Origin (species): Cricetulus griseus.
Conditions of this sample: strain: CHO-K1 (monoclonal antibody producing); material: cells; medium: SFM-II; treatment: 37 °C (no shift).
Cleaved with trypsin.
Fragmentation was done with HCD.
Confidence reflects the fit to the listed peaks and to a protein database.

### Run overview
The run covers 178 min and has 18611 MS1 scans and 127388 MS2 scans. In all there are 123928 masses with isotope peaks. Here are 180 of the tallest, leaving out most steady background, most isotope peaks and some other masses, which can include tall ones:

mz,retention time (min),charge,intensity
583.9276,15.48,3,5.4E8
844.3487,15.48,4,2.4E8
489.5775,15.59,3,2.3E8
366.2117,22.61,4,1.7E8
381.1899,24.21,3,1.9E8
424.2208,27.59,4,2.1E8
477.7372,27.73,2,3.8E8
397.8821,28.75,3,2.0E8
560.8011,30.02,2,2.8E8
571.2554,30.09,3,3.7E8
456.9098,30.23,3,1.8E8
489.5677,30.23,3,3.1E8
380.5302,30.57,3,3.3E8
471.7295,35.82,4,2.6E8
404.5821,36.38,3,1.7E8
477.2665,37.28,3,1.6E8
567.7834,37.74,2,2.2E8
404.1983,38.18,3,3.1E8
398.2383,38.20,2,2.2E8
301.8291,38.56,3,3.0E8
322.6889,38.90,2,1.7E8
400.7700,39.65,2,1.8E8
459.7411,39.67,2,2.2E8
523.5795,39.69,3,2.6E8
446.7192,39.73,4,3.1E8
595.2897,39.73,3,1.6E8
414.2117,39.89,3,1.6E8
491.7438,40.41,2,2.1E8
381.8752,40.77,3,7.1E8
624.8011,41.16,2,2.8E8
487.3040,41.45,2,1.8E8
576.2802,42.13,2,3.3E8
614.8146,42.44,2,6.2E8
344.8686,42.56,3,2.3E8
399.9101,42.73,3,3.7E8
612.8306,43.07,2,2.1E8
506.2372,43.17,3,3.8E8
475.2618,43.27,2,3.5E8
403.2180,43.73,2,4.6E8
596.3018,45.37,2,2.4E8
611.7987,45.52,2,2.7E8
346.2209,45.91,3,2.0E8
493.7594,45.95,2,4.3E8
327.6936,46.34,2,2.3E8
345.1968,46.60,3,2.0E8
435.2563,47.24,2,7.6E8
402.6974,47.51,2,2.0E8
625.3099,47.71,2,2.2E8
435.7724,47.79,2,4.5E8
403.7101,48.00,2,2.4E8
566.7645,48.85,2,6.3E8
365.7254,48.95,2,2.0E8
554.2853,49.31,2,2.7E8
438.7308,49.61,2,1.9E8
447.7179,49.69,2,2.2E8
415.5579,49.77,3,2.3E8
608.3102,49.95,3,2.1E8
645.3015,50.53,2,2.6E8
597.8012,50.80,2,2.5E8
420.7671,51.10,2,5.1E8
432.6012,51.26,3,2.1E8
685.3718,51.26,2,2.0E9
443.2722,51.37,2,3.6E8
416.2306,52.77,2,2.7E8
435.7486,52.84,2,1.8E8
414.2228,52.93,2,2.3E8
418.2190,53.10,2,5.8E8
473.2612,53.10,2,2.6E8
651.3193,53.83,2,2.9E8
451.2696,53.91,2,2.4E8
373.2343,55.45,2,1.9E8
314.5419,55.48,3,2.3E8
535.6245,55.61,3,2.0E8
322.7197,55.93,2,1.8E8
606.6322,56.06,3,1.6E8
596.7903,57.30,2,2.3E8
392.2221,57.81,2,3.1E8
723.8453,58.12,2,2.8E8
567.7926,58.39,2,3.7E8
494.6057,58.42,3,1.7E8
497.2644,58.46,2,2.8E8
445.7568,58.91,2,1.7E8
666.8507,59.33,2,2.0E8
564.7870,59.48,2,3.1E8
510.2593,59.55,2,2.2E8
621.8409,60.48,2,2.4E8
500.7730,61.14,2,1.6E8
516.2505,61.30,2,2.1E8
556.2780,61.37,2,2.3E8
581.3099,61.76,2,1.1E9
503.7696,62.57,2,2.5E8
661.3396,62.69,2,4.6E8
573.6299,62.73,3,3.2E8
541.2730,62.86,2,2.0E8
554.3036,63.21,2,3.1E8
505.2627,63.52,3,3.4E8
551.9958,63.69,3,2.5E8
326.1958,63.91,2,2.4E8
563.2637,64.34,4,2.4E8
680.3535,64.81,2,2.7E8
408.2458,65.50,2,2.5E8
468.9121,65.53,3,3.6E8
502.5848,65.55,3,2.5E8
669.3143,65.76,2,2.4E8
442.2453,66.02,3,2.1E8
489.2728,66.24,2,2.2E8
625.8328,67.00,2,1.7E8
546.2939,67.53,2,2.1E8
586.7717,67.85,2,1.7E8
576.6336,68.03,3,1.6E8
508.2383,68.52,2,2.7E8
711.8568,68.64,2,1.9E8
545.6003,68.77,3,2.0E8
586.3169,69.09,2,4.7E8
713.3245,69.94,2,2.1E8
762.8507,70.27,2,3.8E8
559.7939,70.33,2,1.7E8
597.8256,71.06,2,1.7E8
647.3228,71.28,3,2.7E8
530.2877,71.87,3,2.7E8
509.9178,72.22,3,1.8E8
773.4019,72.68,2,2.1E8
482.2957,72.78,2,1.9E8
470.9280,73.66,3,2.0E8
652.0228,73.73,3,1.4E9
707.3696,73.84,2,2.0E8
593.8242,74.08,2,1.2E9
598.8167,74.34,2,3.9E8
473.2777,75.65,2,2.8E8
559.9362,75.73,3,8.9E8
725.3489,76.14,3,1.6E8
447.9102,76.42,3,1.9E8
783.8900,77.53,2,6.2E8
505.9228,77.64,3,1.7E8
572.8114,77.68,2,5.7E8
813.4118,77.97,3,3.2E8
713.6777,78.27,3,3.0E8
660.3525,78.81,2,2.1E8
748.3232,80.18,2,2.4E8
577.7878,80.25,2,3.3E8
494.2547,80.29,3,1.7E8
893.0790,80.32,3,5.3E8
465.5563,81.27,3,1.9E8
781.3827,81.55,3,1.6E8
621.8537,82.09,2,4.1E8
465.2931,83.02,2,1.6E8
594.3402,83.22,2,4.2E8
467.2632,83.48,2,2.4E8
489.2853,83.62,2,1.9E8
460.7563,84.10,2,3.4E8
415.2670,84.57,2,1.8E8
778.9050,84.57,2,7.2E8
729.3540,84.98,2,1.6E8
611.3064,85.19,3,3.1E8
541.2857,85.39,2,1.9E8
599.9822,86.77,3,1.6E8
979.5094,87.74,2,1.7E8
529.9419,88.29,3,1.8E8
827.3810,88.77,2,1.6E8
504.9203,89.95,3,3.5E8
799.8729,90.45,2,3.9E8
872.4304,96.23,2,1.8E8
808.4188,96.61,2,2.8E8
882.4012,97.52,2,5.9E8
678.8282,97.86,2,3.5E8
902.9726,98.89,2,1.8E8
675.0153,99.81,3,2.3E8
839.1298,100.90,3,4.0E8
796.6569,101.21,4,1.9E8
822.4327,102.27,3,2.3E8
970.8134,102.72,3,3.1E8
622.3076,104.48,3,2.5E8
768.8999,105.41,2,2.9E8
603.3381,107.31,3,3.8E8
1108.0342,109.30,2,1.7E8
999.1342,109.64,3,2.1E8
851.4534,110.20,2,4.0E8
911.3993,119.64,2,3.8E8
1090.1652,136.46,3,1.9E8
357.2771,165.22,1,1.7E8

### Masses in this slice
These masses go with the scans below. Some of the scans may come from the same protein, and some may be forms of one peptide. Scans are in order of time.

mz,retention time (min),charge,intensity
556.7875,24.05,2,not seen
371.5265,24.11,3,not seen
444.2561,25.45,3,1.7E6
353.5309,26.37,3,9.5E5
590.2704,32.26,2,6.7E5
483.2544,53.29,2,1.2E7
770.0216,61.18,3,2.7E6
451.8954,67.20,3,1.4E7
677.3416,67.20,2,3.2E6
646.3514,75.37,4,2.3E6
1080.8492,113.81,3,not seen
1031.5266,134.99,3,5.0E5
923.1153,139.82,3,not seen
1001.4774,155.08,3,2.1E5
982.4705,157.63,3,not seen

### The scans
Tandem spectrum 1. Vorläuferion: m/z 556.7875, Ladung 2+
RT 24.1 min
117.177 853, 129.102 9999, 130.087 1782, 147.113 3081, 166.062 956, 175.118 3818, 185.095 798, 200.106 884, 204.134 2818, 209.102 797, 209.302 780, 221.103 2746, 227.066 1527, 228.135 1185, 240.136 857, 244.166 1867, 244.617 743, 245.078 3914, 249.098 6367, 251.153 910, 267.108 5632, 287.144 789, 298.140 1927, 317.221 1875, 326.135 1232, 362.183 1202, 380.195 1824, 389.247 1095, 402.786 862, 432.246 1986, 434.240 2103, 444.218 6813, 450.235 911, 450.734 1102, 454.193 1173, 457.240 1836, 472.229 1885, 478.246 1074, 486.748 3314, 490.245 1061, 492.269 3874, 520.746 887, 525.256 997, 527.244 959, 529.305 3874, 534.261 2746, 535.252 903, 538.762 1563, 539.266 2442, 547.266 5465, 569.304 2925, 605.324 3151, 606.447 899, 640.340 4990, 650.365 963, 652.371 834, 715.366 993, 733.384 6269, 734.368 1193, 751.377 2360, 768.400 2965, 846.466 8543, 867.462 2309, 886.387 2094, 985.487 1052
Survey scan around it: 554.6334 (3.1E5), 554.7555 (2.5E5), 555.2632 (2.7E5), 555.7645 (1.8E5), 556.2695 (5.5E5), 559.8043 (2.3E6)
ID: EHLQSETIR
Confidence: very strong, 99%
Matched peaks:
175.12 y1
389.25 y3
605.32 y5
733.38 y6
846.47 y7
492.27 y8^2+
267.11 b2
380.20 b3
298.14 b5^2+
715.37 y6-H2O
249.10 b2-H2O
362.18 b3-H2O
490.25 b4-H2O

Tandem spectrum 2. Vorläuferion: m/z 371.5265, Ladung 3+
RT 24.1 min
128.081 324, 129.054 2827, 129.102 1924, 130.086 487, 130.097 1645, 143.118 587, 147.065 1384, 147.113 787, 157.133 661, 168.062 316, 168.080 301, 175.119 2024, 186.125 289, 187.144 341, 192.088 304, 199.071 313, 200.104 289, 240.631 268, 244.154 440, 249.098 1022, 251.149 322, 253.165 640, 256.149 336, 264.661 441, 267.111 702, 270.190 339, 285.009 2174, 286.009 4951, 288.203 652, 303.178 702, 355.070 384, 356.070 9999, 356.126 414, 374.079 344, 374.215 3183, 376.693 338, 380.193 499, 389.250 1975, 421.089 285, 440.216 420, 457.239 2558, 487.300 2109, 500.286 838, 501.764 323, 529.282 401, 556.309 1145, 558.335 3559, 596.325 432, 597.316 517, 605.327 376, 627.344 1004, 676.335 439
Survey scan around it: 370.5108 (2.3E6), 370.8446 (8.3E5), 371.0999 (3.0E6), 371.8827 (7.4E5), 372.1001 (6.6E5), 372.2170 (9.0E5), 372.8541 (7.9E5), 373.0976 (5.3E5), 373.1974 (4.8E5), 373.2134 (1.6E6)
Same neutral mass as scan 1, in a different charge state and at about the same time. Recurring here: scan 1's b2, b3, y1, y3 and y5.
ID: EHLQSETIR
Confidence: strong, 90%
Matched peaks:
175.12 y1
288.20 y2
389.25 y3
605.33 y5
267.11 b2
380.19 b3
270.19 y2-H2O
186.13 y3-H2O^2+
500.29 y4-H2O
249.10 b2-H2O

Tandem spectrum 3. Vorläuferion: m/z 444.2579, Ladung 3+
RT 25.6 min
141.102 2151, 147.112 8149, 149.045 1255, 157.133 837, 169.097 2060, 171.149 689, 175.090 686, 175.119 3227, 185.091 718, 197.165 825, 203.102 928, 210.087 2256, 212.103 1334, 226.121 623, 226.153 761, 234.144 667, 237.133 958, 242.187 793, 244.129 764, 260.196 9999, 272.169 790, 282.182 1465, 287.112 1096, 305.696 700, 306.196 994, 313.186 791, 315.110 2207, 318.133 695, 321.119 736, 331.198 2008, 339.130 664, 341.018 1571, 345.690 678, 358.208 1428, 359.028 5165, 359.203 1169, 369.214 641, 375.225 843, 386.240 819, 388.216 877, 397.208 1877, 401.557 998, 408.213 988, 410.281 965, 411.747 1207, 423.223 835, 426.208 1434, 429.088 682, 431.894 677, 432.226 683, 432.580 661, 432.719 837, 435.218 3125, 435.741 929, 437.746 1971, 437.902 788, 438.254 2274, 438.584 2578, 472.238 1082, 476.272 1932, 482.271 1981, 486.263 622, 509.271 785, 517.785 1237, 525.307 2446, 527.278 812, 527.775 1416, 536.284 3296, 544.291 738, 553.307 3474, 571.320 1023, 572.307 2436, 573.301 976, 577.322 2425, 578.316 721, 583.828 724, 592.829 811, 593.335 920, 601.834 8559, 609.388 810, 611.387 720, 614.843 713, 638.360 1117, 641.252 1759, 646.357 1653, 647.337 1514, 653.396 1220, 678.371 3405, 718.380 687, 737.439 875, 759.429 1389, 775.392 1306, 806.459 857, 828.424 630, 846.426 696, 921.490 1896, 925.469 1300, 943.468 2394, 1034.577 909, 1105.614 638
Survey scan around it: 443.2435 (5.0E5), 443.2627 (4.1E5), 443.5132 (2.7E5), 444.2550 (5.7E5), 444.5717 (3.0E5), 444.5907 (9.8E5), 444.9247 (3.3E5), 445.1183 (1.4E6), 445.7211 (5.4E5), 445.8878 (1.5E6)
ID: KPALDKTTTDLK
Confidence: very strong, 99%
Matched peaks:
147.11 y1
260.20 y2
375.23 y3
476.27 y4
577.32 y5
678.37 y6
806.46 y7
921.49 y8
1034.58 y9
517.79 y9^2+
1105.61 y10
553.31 y10^2+
601.83 y11^2+
401.56 y11^3+
226.15 b2
410.28 b4
525.31 b5
653.40 b6
536.28 b10^2+
592.83 b11^2+
242.19 y2-H2O
509.27 y9-NH3^2+
369.21 b7-NH3^2+
527.28 b10-H2O^2+
527.78 b10-NH3^2+
583.83 b11-H2O^2+
438.25 precursor-H2O^3+
438.58 precursor-NH3^3+
141.10 internal PA-CO
169.10 internal PA
185.09 internal TT-H2O
203.10 internal TT
244.13 internal DK
282.18 internal PAL
313.19 internal KTT-H2O
331.20 internal KTT
397.21 internal PALD
593.34 b11^2+ isotope

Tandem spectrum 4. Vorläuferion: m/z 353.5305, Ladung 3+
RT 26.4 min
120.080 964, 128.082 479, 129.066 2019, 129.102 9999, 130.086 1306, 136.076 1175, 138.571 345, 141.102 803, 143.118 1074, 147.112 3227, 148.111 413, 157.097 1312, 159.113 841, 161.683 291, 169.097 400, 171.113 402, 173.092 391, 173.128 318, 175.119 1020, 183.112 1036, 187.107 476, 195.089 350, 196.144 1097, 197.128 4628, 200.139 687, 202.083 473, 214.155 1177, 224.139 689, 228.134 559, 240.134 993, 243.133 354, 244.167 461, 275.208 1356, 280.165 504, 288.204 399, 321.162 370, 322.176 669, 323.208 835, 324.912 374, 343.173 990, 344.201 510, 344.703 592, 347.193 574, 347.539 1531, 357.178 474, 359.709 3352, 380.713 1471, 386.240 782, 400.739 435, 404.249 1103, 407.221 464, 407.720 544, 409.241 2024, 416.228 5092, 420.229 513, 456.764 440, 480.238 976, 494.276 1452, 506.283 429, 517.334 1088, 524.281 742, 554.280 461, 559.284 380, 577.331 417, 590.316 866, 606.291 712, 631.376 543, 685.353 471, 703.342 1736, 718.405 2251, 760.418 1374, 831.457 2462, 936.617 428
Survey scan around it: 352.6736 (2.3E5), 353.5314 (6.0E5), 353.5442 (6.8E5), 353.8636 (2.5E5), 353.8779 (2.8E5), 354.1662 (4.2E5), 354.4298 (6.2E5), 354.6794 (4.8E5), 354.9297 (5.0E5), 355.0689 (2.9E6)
ID: AGVAGLDKAEK
Confidence: very strong, 99%
Matched peaks:
147.11 y1
347.19 y3
590.32 y5
760.42 y7
380.71 y7^2+
831.46 y8
416.23 y8^2+
494.28 y10^2+
129.07 b2
228.13 b3
129.10 y1-H2O
130.09 y1-NH3
407.22 y8-H2O^2+
407.72 y8-NH3^2+
456.76 y9-H2O^2+
200.14 a3
357.18 internal AGLD

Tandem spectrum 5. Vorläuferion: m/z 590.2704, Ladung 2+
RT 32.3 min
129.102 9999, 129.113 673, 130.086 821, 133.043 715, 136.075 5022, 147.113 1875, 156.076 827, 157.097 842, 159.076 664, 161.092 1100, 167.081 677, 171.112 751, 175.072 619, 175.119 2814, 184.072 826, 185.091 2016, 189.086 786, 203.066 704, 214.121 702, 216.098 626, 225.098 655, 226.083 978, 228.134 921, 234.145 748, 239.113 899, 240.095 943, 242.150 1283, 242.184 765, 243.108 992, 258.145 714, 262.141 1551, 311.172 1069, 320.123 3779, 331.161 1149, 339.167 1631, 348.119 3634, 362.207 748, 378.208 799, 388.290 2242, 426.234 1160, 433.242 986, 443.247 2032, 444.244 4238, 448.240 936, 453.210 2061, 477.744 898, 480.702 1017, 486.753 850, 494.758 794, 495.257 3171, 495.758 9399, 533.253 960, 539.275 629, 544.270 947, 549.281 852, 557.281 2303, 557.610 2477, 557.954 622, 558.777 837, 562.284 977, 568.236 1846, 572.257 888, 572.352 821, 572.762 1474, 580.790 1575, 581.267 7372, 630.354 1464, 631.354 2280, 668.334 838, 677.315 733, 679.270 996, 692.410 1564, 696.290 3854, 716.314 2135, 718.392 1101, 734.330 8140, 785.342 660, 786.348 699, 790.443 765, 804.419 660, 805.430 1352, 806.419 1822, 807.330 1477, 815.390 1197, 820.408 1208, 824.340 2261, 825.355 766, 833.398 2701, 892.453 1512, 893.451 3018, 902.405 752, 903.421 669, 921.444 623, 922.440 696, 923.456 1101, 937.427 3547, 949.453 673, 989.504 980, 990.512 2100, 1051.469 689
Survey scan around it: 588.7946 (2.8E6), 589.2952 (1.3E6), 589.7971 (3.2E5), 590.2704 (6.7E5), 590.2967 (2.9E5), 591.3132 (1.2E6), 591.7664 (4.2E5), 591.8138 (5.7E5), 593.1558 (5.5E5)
ID: QNLQQDYDR
Confidence: very strong, 99%
Matched peaks:
175.12 y1
453.21 y3
568.24 y4
696.29 y5
824.34 y6
937.43 y7
1051.47 y8
243.11 b2
679.27 y5-NH3
807.33 y6-NH3
225.10 b2-H2O
226.08 b2-NH3
339.17 b3-NH3
581.27 precursor-H2O^2+
129.11 Imm-R
136.08 Imm-Y

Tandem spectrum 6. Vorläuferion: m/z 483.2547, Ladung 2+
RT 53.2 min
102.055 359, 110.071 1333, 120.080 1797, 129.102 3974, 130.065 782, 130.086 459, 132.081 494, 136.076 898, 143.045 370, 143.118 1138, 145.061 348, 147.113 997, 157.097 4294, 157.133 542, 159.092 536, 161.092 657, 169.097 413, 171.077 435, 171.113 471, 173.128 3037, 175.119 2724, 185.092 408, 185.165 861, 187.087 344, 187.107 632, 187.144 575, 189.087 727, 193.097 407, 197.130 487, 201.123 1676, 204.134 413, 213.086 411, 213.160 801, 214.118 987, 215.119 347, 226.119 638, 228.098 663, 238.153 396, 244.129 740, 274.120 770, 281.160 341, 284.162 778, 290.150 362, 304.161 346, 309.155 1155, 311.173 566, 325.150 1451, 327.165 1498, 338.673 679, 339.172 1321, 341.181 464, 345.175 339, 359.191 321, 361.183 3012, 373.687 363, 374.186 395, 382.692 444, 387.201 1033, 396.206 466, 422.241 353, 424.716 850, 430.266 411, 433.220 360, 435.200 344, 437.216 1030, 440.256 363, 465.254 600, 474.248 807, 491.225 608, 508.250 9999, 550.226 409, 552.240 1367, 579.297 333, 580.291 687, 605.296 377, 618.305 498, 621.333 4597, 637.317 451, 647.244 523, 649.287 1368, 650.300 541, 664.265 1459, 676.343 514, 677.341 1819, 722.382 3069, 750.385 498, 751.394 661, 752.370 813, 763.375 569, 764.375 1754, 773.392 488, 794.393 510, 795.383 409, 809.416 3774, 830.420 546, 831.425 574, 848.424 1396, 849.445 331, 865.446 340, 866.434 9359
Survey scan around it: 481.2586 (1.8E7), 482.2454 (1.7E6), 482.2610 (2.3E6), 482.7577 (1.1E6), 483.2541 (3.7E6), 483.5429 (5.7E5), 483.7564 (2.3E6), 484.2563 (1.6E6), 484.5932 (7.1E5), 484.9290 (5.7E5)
ID: VGSTIFGER
Confidence: very strong, 99%
Matched peaks:
175.12 y1
304.16 y2
361.18 y3
508.25 y4
621.33 y5
311.17 y5^2+
722.38 y6
809.42 y7
866.43 y8
157.10 b2
244.13 b3
345.18 b4
491.23 y4-NH3
396.21 y7-H2O^2+
848.42 y8-H2O
424.72 y8-H2O^2+
226.12 b3-H2O
327.17 b4-H2O
129.10 a2
474.25 precursor-H2O^2+
145.06 internal GS
161.09 internal ST-CO
171.08 internal ST-H2O
189.09 internal ST
359.19 internal GSTI
102.06 Imm-E
120.08 Imm-F

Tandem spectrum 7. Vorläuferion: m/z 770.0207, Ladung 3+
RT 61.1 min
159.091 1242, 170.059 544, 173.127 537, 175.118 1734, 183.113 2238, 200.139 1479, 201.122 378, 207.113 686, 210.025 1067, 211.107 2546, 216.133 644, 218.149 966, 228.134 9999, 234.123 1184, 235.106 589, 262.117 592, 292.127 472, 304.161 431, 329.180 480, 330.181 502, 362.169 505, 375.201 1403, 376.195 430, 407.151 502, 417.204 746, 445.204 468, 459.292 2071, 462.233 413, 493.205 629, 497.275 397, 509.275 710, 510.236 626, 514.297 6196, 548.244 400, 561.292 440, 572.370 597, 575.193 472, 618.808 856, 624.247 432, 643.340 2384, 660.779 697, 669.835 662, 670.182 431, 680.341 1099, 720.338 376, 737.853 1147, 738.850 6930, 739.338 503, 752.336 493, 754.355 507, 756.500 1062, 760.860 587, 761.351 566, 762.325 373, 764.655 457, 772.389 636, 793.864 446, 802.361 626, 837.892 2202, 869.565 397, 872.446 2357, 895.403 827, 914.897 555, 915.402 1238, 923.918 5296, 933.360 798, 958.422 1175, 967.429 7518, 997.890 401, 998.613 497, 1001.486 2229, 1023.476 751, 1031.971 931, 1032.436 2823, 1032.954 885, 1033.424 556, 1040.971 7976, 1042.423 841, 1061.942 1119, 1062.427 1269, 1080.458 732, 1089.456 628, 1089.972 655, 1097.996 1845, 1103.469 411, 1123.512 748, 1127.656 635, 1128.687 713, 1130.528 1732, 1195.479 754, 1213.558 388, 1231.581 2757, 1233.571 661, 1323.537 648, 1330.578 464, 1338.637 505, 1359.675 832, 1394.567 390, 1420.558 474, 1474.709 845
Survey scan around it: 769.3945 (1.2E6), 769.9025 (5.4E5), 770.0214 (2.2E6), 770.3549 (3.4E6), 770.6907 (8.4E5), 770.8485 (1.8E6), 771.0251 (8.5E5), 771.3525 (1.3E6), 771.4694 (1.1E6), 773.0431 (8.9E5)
ID: LNFSGDAEDKTEETQEPLER
Confidence: very strong, 99%
Matched peaks:
175.12 y1
304.16 y2
514.30 y4
643.34 y5
872.45 y7
1001.49 y8
1130.53 y9
1231.58 y10
1359.68 y11
680.34 y11^2+
1474.71 y12
737.85 y12^2+
837.89 y14^2+
895.40 y15^2+
923.92 y16^2+
967.43 y17^2+
1040.97 y18^2+
1098.00 y19^2+
228.13 b2
375.20 b3
462.23 b4
497.28 y4-NH3
1213.56 y10-H2O
793.86 y13-NH3^2+
915.40 y16-NH3^2+
958.42 y17-H2O^2+
1031.97 y18-H2O^2+
211.11 b2-NH3
445.20 b4-NH3
200.14 a2
207.11 internal FS-CO
234.12 internal NF-CO
235.11 internal FS
262.12 internal NF
292.13 internal FSG

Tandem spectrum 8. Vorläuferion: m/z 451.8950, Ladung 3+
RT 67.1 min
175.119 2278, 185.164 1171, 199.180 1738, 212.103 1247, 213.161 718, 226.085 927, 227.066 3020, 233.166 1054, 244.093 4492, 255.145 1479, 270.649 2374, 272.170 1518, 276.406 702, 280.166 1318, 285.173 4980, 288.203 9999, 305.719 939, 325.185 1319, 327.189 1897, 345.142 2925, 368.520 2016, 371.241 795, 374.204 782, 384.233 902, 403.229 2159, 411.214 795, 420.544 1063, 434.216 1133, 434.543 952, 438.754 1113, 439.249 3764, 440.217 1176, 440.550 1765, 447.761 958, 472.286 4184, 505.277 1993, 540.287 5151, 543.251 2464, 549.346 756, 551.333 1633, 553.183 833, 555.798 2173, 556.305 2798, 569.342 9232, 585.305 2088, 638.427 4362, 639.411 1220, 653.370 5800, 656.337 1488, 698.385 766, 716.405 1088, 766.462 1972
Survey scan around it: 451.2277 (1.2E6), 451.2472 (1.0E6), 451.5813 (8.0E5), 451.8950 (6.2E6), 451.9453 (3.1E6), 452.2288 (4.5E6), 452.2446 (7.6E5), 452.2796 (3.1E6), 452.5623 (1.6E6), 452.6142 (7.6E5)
ID: DQTDQILHDIR
Confidence: very strong, 99%
Matched peaks:
175.12 y1
288.20 y2
403.23 y3
540.29 y4
270.65 y4^2+
653.37 y5
327.19 y5^2+
766.46 y6
447.76 y7^2+
505.28 y8^2+
555.80 y9^2+
244.09 b2
345.14 b3
438.75 y7-H2O^2+
439.25 y7-NH3^2+
226.09 b2-H2O
227.07 b2-NH3
556.31 y9^2+ isotope
Another precursor seems to contribute: VLKPTVFPTVPR [z=3] - b2 213.16, y2 272.17, y3 371.24, y4 472.29, y5 569.34, b6 638.43, y6 716.41

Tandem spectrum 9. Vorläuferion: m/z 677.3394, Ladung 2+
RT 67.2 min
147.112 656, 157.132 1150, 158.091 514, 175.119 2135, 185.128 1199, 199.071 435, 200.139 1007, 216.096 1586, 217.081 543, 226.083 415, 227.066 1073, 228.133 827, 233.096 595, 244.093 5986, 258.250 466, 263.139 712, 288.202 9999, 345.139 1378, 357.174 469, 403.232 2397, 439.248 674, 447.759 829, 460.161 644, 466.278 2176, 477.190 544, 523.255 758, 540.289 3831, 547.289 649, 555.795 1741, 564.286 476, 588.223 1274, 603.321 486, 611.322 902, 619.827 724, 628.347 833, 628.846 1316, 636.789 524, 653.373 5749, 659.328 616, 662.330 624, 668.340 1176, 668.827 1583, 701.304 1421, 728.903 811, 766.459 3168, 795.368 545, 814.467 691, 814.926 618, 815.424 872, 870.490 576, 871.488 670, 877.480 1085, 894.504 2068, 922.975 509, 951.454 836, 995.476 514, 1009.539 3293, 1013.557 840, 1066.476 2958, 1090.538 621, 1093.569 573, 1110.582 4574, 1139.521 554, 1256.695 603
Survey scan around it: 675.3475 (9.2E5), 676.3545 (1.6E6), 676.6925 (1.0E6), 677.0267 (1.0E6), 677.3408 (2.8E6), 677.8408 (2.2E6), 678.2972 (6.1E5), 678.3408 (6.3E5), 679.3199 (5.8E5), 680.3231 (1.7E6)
The same neutral mass as scan 8, at another charge and at about the same time. The peaks in common include that scan's y1, y2, y3, y4, y5, y6, y7^2+ and y9^2+.
ID: DQTDQILHDIR
Confidence: very strong, 99%
Matched peaks:
175.12 y1
288.20 y2
403.23 y3
540.29 y4
653.37 y5
766.46 y6
894.50 y7
447.76 y7^2+
1009.54 y8
1110.58 y9
555.80 y9^2+
619.83 y10^2+
244.09 b2
345.14 b3
460.16 b4
588.22 b5
701.30 b6
951.45 b8
1066.48 b9
158.09 y1-NH3
523.26 y4-NH3
877.48 y7-NH3
439.25 y7-NH3^2+
1093.57 y9-NH3
547.29 y9-NH3^2+
611.32 y10-NH3^2+
226.08 b2-H2O
227.07 b2-NH3
216.10 a2
668.34 precursor-H2O^2+
668.83 precursor-NH3^2+
199.07 internal TD-H2O
217.08 internal TD
357.17 internal DQI

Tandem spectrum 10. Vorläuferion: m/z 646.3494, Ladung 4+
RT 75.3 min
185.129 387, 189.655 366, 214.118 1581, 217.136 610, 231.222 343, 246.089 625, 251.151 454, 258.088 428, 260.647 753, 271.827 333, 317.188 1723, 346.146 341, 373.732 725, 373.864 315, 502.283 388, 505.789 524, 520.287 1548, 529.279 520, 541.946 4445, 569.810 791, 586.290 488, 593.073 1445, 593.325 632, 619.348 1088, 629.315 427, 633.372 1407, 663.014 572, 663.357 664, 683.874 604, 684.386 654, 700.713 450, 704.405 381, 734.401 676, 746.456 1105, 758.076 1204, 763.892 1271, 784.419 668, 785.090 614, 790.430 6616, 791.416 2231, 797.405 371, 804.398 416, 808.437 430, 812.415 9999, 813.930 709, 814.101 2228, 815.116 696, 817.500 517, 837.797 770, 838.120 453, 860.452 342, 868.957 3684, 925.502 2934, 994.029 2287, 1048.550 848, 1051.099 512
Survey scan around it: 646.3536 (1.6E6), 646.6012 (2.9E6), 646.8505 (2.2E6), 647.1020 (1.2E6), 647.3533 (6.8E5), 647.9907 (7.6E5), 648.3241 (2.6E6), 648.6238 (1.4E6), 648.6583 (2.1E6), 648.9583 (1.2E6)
ID: AAAPATLHLLPC(+57.02)EVQVSRPAPVER
Confidence: very strong, 99%
Matched peaks:
505.79 y9^2+
569.81 y10^2+
619.35 y11^2+
683.87 y12^2+
763.89 y13^2+
812.42 y14^2+
541.95 y14^3+
868.96 y15^2+
925.50 y16^2+
994.03 y17^2+
663.01 y17^3+
700.71 y18^3+
734.40 y19^3+
758.08 y20^3+
790.43 y21^3+
593.07 y21^4+
814.10 y22^3+
837.80 y23^3+
214.12 b3
860.45 y15-NH3^2+
251.15 internal LH
258.09 internal PC(+57.02)
520.29 internal PATLH
633.37 internal PATLHL
593.33 y21^4+ isotope

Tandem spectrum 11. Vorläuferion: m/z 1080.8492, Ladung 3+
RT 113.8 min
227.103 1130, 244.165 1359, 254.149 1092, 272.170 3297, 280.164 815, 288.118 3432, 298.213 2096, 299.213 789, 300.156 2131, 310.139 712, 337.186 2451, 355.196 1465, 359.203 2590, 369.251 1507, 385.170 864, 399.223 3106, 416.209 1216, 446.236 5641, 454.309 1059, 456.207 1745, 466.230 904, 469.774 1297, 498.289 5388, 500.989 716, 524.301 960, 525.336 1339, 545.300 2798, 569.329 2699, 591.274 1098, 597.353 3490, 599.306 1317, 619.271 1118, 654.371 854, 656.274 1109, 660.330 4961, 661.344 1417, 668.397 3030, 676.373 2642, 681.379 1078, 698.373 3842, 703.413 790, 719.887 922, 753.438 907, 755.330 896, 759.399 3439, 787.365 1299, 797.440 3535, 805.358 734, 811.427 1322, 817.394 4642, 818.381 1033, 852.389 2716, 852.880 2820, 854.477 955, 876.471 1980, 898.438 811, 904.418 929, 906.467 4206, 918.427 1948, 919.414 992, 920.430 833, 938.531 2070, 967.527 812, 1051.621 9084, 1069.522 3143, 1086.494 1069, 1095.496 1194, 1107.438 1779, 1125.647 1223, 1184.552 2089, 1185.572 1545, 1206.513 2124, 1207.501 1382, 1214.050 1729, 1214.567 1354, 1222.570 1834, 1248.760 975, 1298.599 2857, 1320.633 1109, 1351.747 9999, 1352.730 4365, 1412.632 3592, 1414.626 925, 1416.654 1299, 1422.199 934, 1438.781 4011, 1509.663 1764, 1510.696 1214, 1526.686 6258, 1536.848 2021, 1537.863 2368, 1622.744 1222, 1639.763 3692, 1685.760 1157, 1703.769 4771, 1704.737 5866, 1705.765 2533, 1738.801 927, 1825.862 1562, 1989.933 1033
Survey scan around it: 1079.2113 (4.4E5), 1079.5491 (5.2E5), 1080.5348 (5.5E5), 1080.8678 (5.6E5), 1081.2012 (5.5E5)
ID: VVVAEVAEPETQYSVLNNNDYFVDVSSPR
Confidence: strong, 90%
Matched peaks:
272.17 y2
359.20 y3
446.24 y4
545.30 y5
660.33 y6
759.40 y7
906.47 y8
1069.52 y9
1184.55 y10
1298.60 y11
1412.63 y12
1526.69 y13
1639.76 y14
1825.86 y16
1222.57 y21^2+
298.21 b3
369.25 b4
498.29 b5
597.35 b6
668.40 b7
797.44 b8
1509.66 y13-NH3
755.33 y13-NH3^2+
1622.74 y14-NH3
904.42 y16-H2O^2+
1214.05 y21-NH3^2+
876.47 b9-H2O
300.16 internal VAE
399.22 internal VVAE
456.21 internal PETQ
619.27 internal PETQY

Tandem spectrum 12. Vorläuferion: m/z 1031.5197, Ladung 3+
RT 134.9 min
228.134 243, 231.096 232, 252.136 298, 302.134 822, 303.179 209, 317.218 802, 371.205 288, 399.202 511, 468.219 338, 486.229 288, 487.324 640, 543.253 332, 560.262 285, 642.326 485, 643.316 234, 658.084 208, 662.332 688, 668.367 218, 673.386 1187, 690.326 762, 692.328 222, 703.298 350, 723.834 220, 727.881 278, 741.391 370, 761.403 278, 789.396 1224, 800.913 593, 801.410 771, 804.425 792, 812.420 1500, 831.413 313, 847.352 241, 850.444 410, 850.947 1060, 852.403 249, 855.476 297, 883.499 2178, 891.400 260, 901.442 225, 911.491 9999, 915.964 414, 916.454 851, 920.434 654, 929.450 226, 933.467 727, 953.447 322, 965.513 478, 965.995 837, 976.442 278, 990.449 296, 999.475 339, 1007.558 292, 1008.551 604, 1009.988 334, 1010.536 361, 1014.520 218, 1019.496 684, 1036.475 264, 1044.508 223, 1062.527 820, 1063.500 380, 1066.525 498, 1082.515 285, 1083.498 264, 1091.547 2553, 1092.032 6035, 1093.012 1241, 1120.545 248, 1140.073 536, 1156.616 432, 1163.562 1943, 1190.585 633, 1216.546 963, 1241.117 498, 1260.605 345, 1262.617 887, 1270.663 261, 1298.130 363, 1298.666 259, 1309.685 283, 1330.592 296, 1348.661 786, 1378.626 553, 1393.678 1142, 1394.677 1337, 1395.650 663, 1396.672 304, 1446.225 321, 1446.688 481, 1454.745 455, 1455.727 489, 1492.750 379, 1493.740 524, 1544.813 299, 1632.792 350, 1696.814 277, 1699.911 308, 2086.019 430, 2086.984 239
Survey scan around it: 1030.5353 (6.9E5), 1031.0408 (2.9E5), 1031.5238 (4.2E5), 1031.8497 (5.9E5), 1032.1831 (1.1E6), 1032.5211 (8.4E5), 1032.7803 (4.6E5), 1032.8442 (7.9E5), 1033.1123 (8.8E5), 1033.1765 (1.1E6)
ID: GLRGEEVAVPPGFSGFVMVTEEMGEGLIGK
Confidence: very strong, 99%
Matched peaks:
317.22 y3
487.32 y5
673.39 y7
804.43 y8
933.47 y9
1062.53 y10
1163.56 y11
1262.62 y12
1393.68 y13
1492.75 y14
1696.81 y16
1091.55 y21^2+
642.33 b6
741.39 b7
371.21 b7^2+
812.42 b8
911.49 b9
1008.55 b10
1309.69 b13
800.91 b16^2+
1699.91 b17
850.44 b17^2+
915.96 b18^2+
965.51 b19^2+
916.45 y9-NH3
1044.51 y10-H2O
1082.52 y21-H2O^2+
883.50 a9
231.10 internal TE
252.14 internal PPG
399.20 internal PPGF
543.25 internal PPGFSG
801.41 b16^2+ isotope
1394.68 y13 isotope

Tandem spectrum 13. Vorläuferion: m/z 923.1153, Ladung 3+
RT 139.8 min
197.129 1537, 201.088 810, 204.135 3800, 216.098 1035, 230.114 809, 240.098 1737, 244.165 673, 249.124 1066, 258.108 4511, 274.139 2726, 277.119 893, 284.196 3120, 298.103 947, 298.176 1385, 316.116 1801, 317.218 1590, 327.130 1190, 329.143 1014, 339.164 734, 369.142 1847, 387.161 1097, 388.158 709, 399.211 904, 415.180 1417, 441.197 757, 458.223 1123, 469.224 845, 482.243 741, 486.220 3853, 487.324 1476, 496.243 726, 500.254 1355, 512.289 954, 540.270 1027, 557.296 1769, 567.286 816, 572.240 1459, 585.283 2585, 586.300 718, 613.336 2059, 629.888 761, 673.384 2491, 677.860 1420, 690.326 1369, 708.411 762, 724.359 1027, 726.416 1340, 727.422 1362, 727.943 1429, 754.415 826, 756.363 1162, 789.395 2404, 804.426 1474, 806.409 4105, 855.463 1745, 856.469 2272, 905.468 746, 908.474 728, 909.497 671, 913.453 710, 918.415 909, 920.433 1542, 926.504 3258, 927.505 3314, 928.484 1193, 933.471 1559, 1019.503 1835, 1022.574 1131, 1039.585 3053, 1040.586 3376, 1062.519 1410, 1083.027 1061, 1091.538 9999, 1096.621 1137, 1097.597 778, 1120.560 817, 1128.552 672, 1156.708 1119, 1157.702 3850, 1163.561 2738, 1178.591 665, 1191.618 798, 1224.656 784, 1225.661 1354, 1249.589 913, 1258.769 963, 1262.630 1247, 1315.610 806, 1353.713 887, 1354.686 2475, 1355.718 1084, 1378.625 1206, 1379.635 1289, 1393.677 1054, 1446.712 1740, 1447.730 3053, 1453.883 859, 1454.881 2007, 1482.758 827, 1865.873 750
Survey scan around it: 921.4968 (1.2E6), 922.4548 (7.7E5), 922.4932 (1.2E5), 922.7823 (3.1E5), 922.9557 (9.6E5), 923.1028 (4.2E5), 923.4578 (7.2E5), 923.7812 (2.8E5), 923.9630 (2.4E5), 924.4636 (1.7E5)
ID: GEEVAVPPGFSGFVMVTEEMGEGLIGK as its M+1 isotope
Confidence: very strong, 99%
Matched peaks:
204.14 y2
317.22 y3
487.32 y5
244.17 y5^2+
673.38 y7
804.43 y8
933.47 y9
1062.52 y10
1163.56 y11
1262.63 y12
1393.68 y13
1091.54 y21^2+
316.12 b3
415.18 b4
486.22 b5
585.28 b6
1083.03 y21-NH3^2+
298.10 b3-H2O
567.29 b6-H2O
458.22 a5
557.30 a6
284.20 internal GLI

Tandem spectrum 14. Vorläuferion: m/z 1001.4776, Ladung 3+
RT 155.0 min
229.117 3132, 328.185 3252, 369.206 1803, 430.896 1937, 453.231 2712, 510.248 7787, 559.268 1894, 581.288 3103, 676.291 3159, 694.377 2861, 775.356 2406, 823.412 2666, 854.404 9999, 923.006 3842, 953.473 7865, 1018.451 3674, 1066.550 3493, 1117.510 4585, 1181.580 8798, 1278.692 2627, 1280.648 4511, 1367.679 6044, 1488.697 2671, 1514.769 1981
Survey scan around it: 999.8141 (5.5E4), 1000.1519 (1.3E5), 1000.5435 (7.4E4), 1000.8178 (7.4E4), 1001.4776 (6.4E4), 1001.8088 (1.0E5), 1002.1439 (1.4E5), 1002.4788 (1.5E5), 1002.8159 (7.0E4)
ID: VEFDNAVDQVLEEFSVDIVC(+57.02)LAGFMR
Confidence: very strong, 99%
Matched peaks:
453.23 y3
510.25 y4
581.29 y5
694.38 y6
854.40 y7
953.47 y8
1066.55 y9
1181.58 y10
1280.65 y11
1367.68 y12
1514.77 y13
229.12 b2
676.29 b6
775.36 b7
1018.45 b9
1117.51 b10
1488.70 b13
328.19 internal VDI

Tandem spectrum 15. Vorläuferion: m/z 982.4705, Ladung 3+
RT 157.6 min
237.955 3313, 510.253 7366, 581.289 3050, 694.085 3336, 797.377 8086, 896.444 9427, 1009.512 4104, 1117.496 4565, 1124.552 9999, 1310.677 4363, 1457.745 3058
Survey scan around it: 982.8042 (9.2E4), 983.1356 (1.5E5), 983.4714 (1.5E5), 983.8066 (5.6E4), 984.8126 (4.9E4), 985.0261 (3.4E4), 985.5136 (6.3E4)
Against scan 14, the neutral mass is about 57.02 Da lighter. Recurring here: that scan's b10, y4 and y5. Shifted by that mass: that scan's y7 to 797.38, y8 to 896.44, y10 to 1124.55, y12 to 1310.68, y13 to 1457.75.
ID: VEFDNAVDQVLEEFSVDIVCLAGFMR
Confidence: strong, 90%
Matched peaks:
510.25 y4
581.29 y5
797.38 y7
896.44 y8
1124.55 y10
1310.68 y12
1457.75 y13
1117.50 b10

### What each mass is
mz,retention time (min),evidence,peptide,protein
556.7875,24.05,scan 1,EHLQSETIR,Lysine rich nucleolar protein 1 (A0A8C2MVE3)
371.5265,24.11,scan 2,EHLQSETIR,Lysine rich nucleolar protein 1 (A0A8C2MVE3)
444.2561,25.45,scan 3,KPALDKTTTDLK,PROSC
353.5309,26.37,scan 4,AGVAGLDKAEK,Gart
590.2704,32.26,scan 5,QNLQQDYDR,Lysine rich nucleolar protein 1 (A0A8C2MVE3)
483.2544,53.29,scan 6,VGSTIFGER,PROSC
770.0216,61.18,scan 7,LNFSGDAEDKTEETQEPLER,Rnaseh2c
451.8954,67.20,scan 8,DQTDQILHDIR,Gart
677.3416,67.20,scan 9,DQTDQILHDIR,Gart
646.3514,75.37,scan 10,AAAPATLHLLPC(+57.02)EVQVSRPAPVER,Rnaseh2c
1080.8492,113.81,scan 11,VVVAEVAEPETQYSVLNNNDYFVDVSSPR,Lysine rich nucleolar protein 1 (A0A8C2MVE3)
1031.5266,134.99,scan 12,GLRGEEVAVPPGFSGFVMVTEEMGEGLIGK,Rnaseh2c
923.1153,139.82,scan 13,GEEVAVPPGFSGFVMVTEEMGEGLIGK as its M+1 isotope,Rnaseh2c
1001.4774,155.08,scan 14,VEFDNAVDQVLEEFSVDIVC(+57.02)LAGFMR,Gart
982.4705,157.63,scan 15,VEFDNAVDQVLEEFSVDIVCLAGFMR,Gart

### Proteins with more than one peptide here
- Scans 1, 2, 5 and 11: 3 peptides of Lysine rich nucleolar protein 1 (A0A8C2MVE3). These scans cover residues 78-106, 140-148 and 473-481 of its 517 residues.
- Scans 3 and 6: 2 peptides of Pyridoxal phosphate homeostasis protein (PROSC, A0A8C2MKE9). These scans cover residues 273-281 and 286-297 of its 306 residues.
- Scans 4, 8, 9, 14 and 15: 3 peptides of Trifunctional purine biosynthetic protein adenosine-3 (Gart, G3GT56). These scans cover residues 744-754, 845-855 and 872-897 of its 1010 residues.
- Scans 7, 10, 12 and 13: 4 peptides of Ribonuclease H2 subunit C isoform X1 (Rnaseh2c, A0A9J7JDW6). These scans cover residues 23-46 and 67-116 of its 171 residues.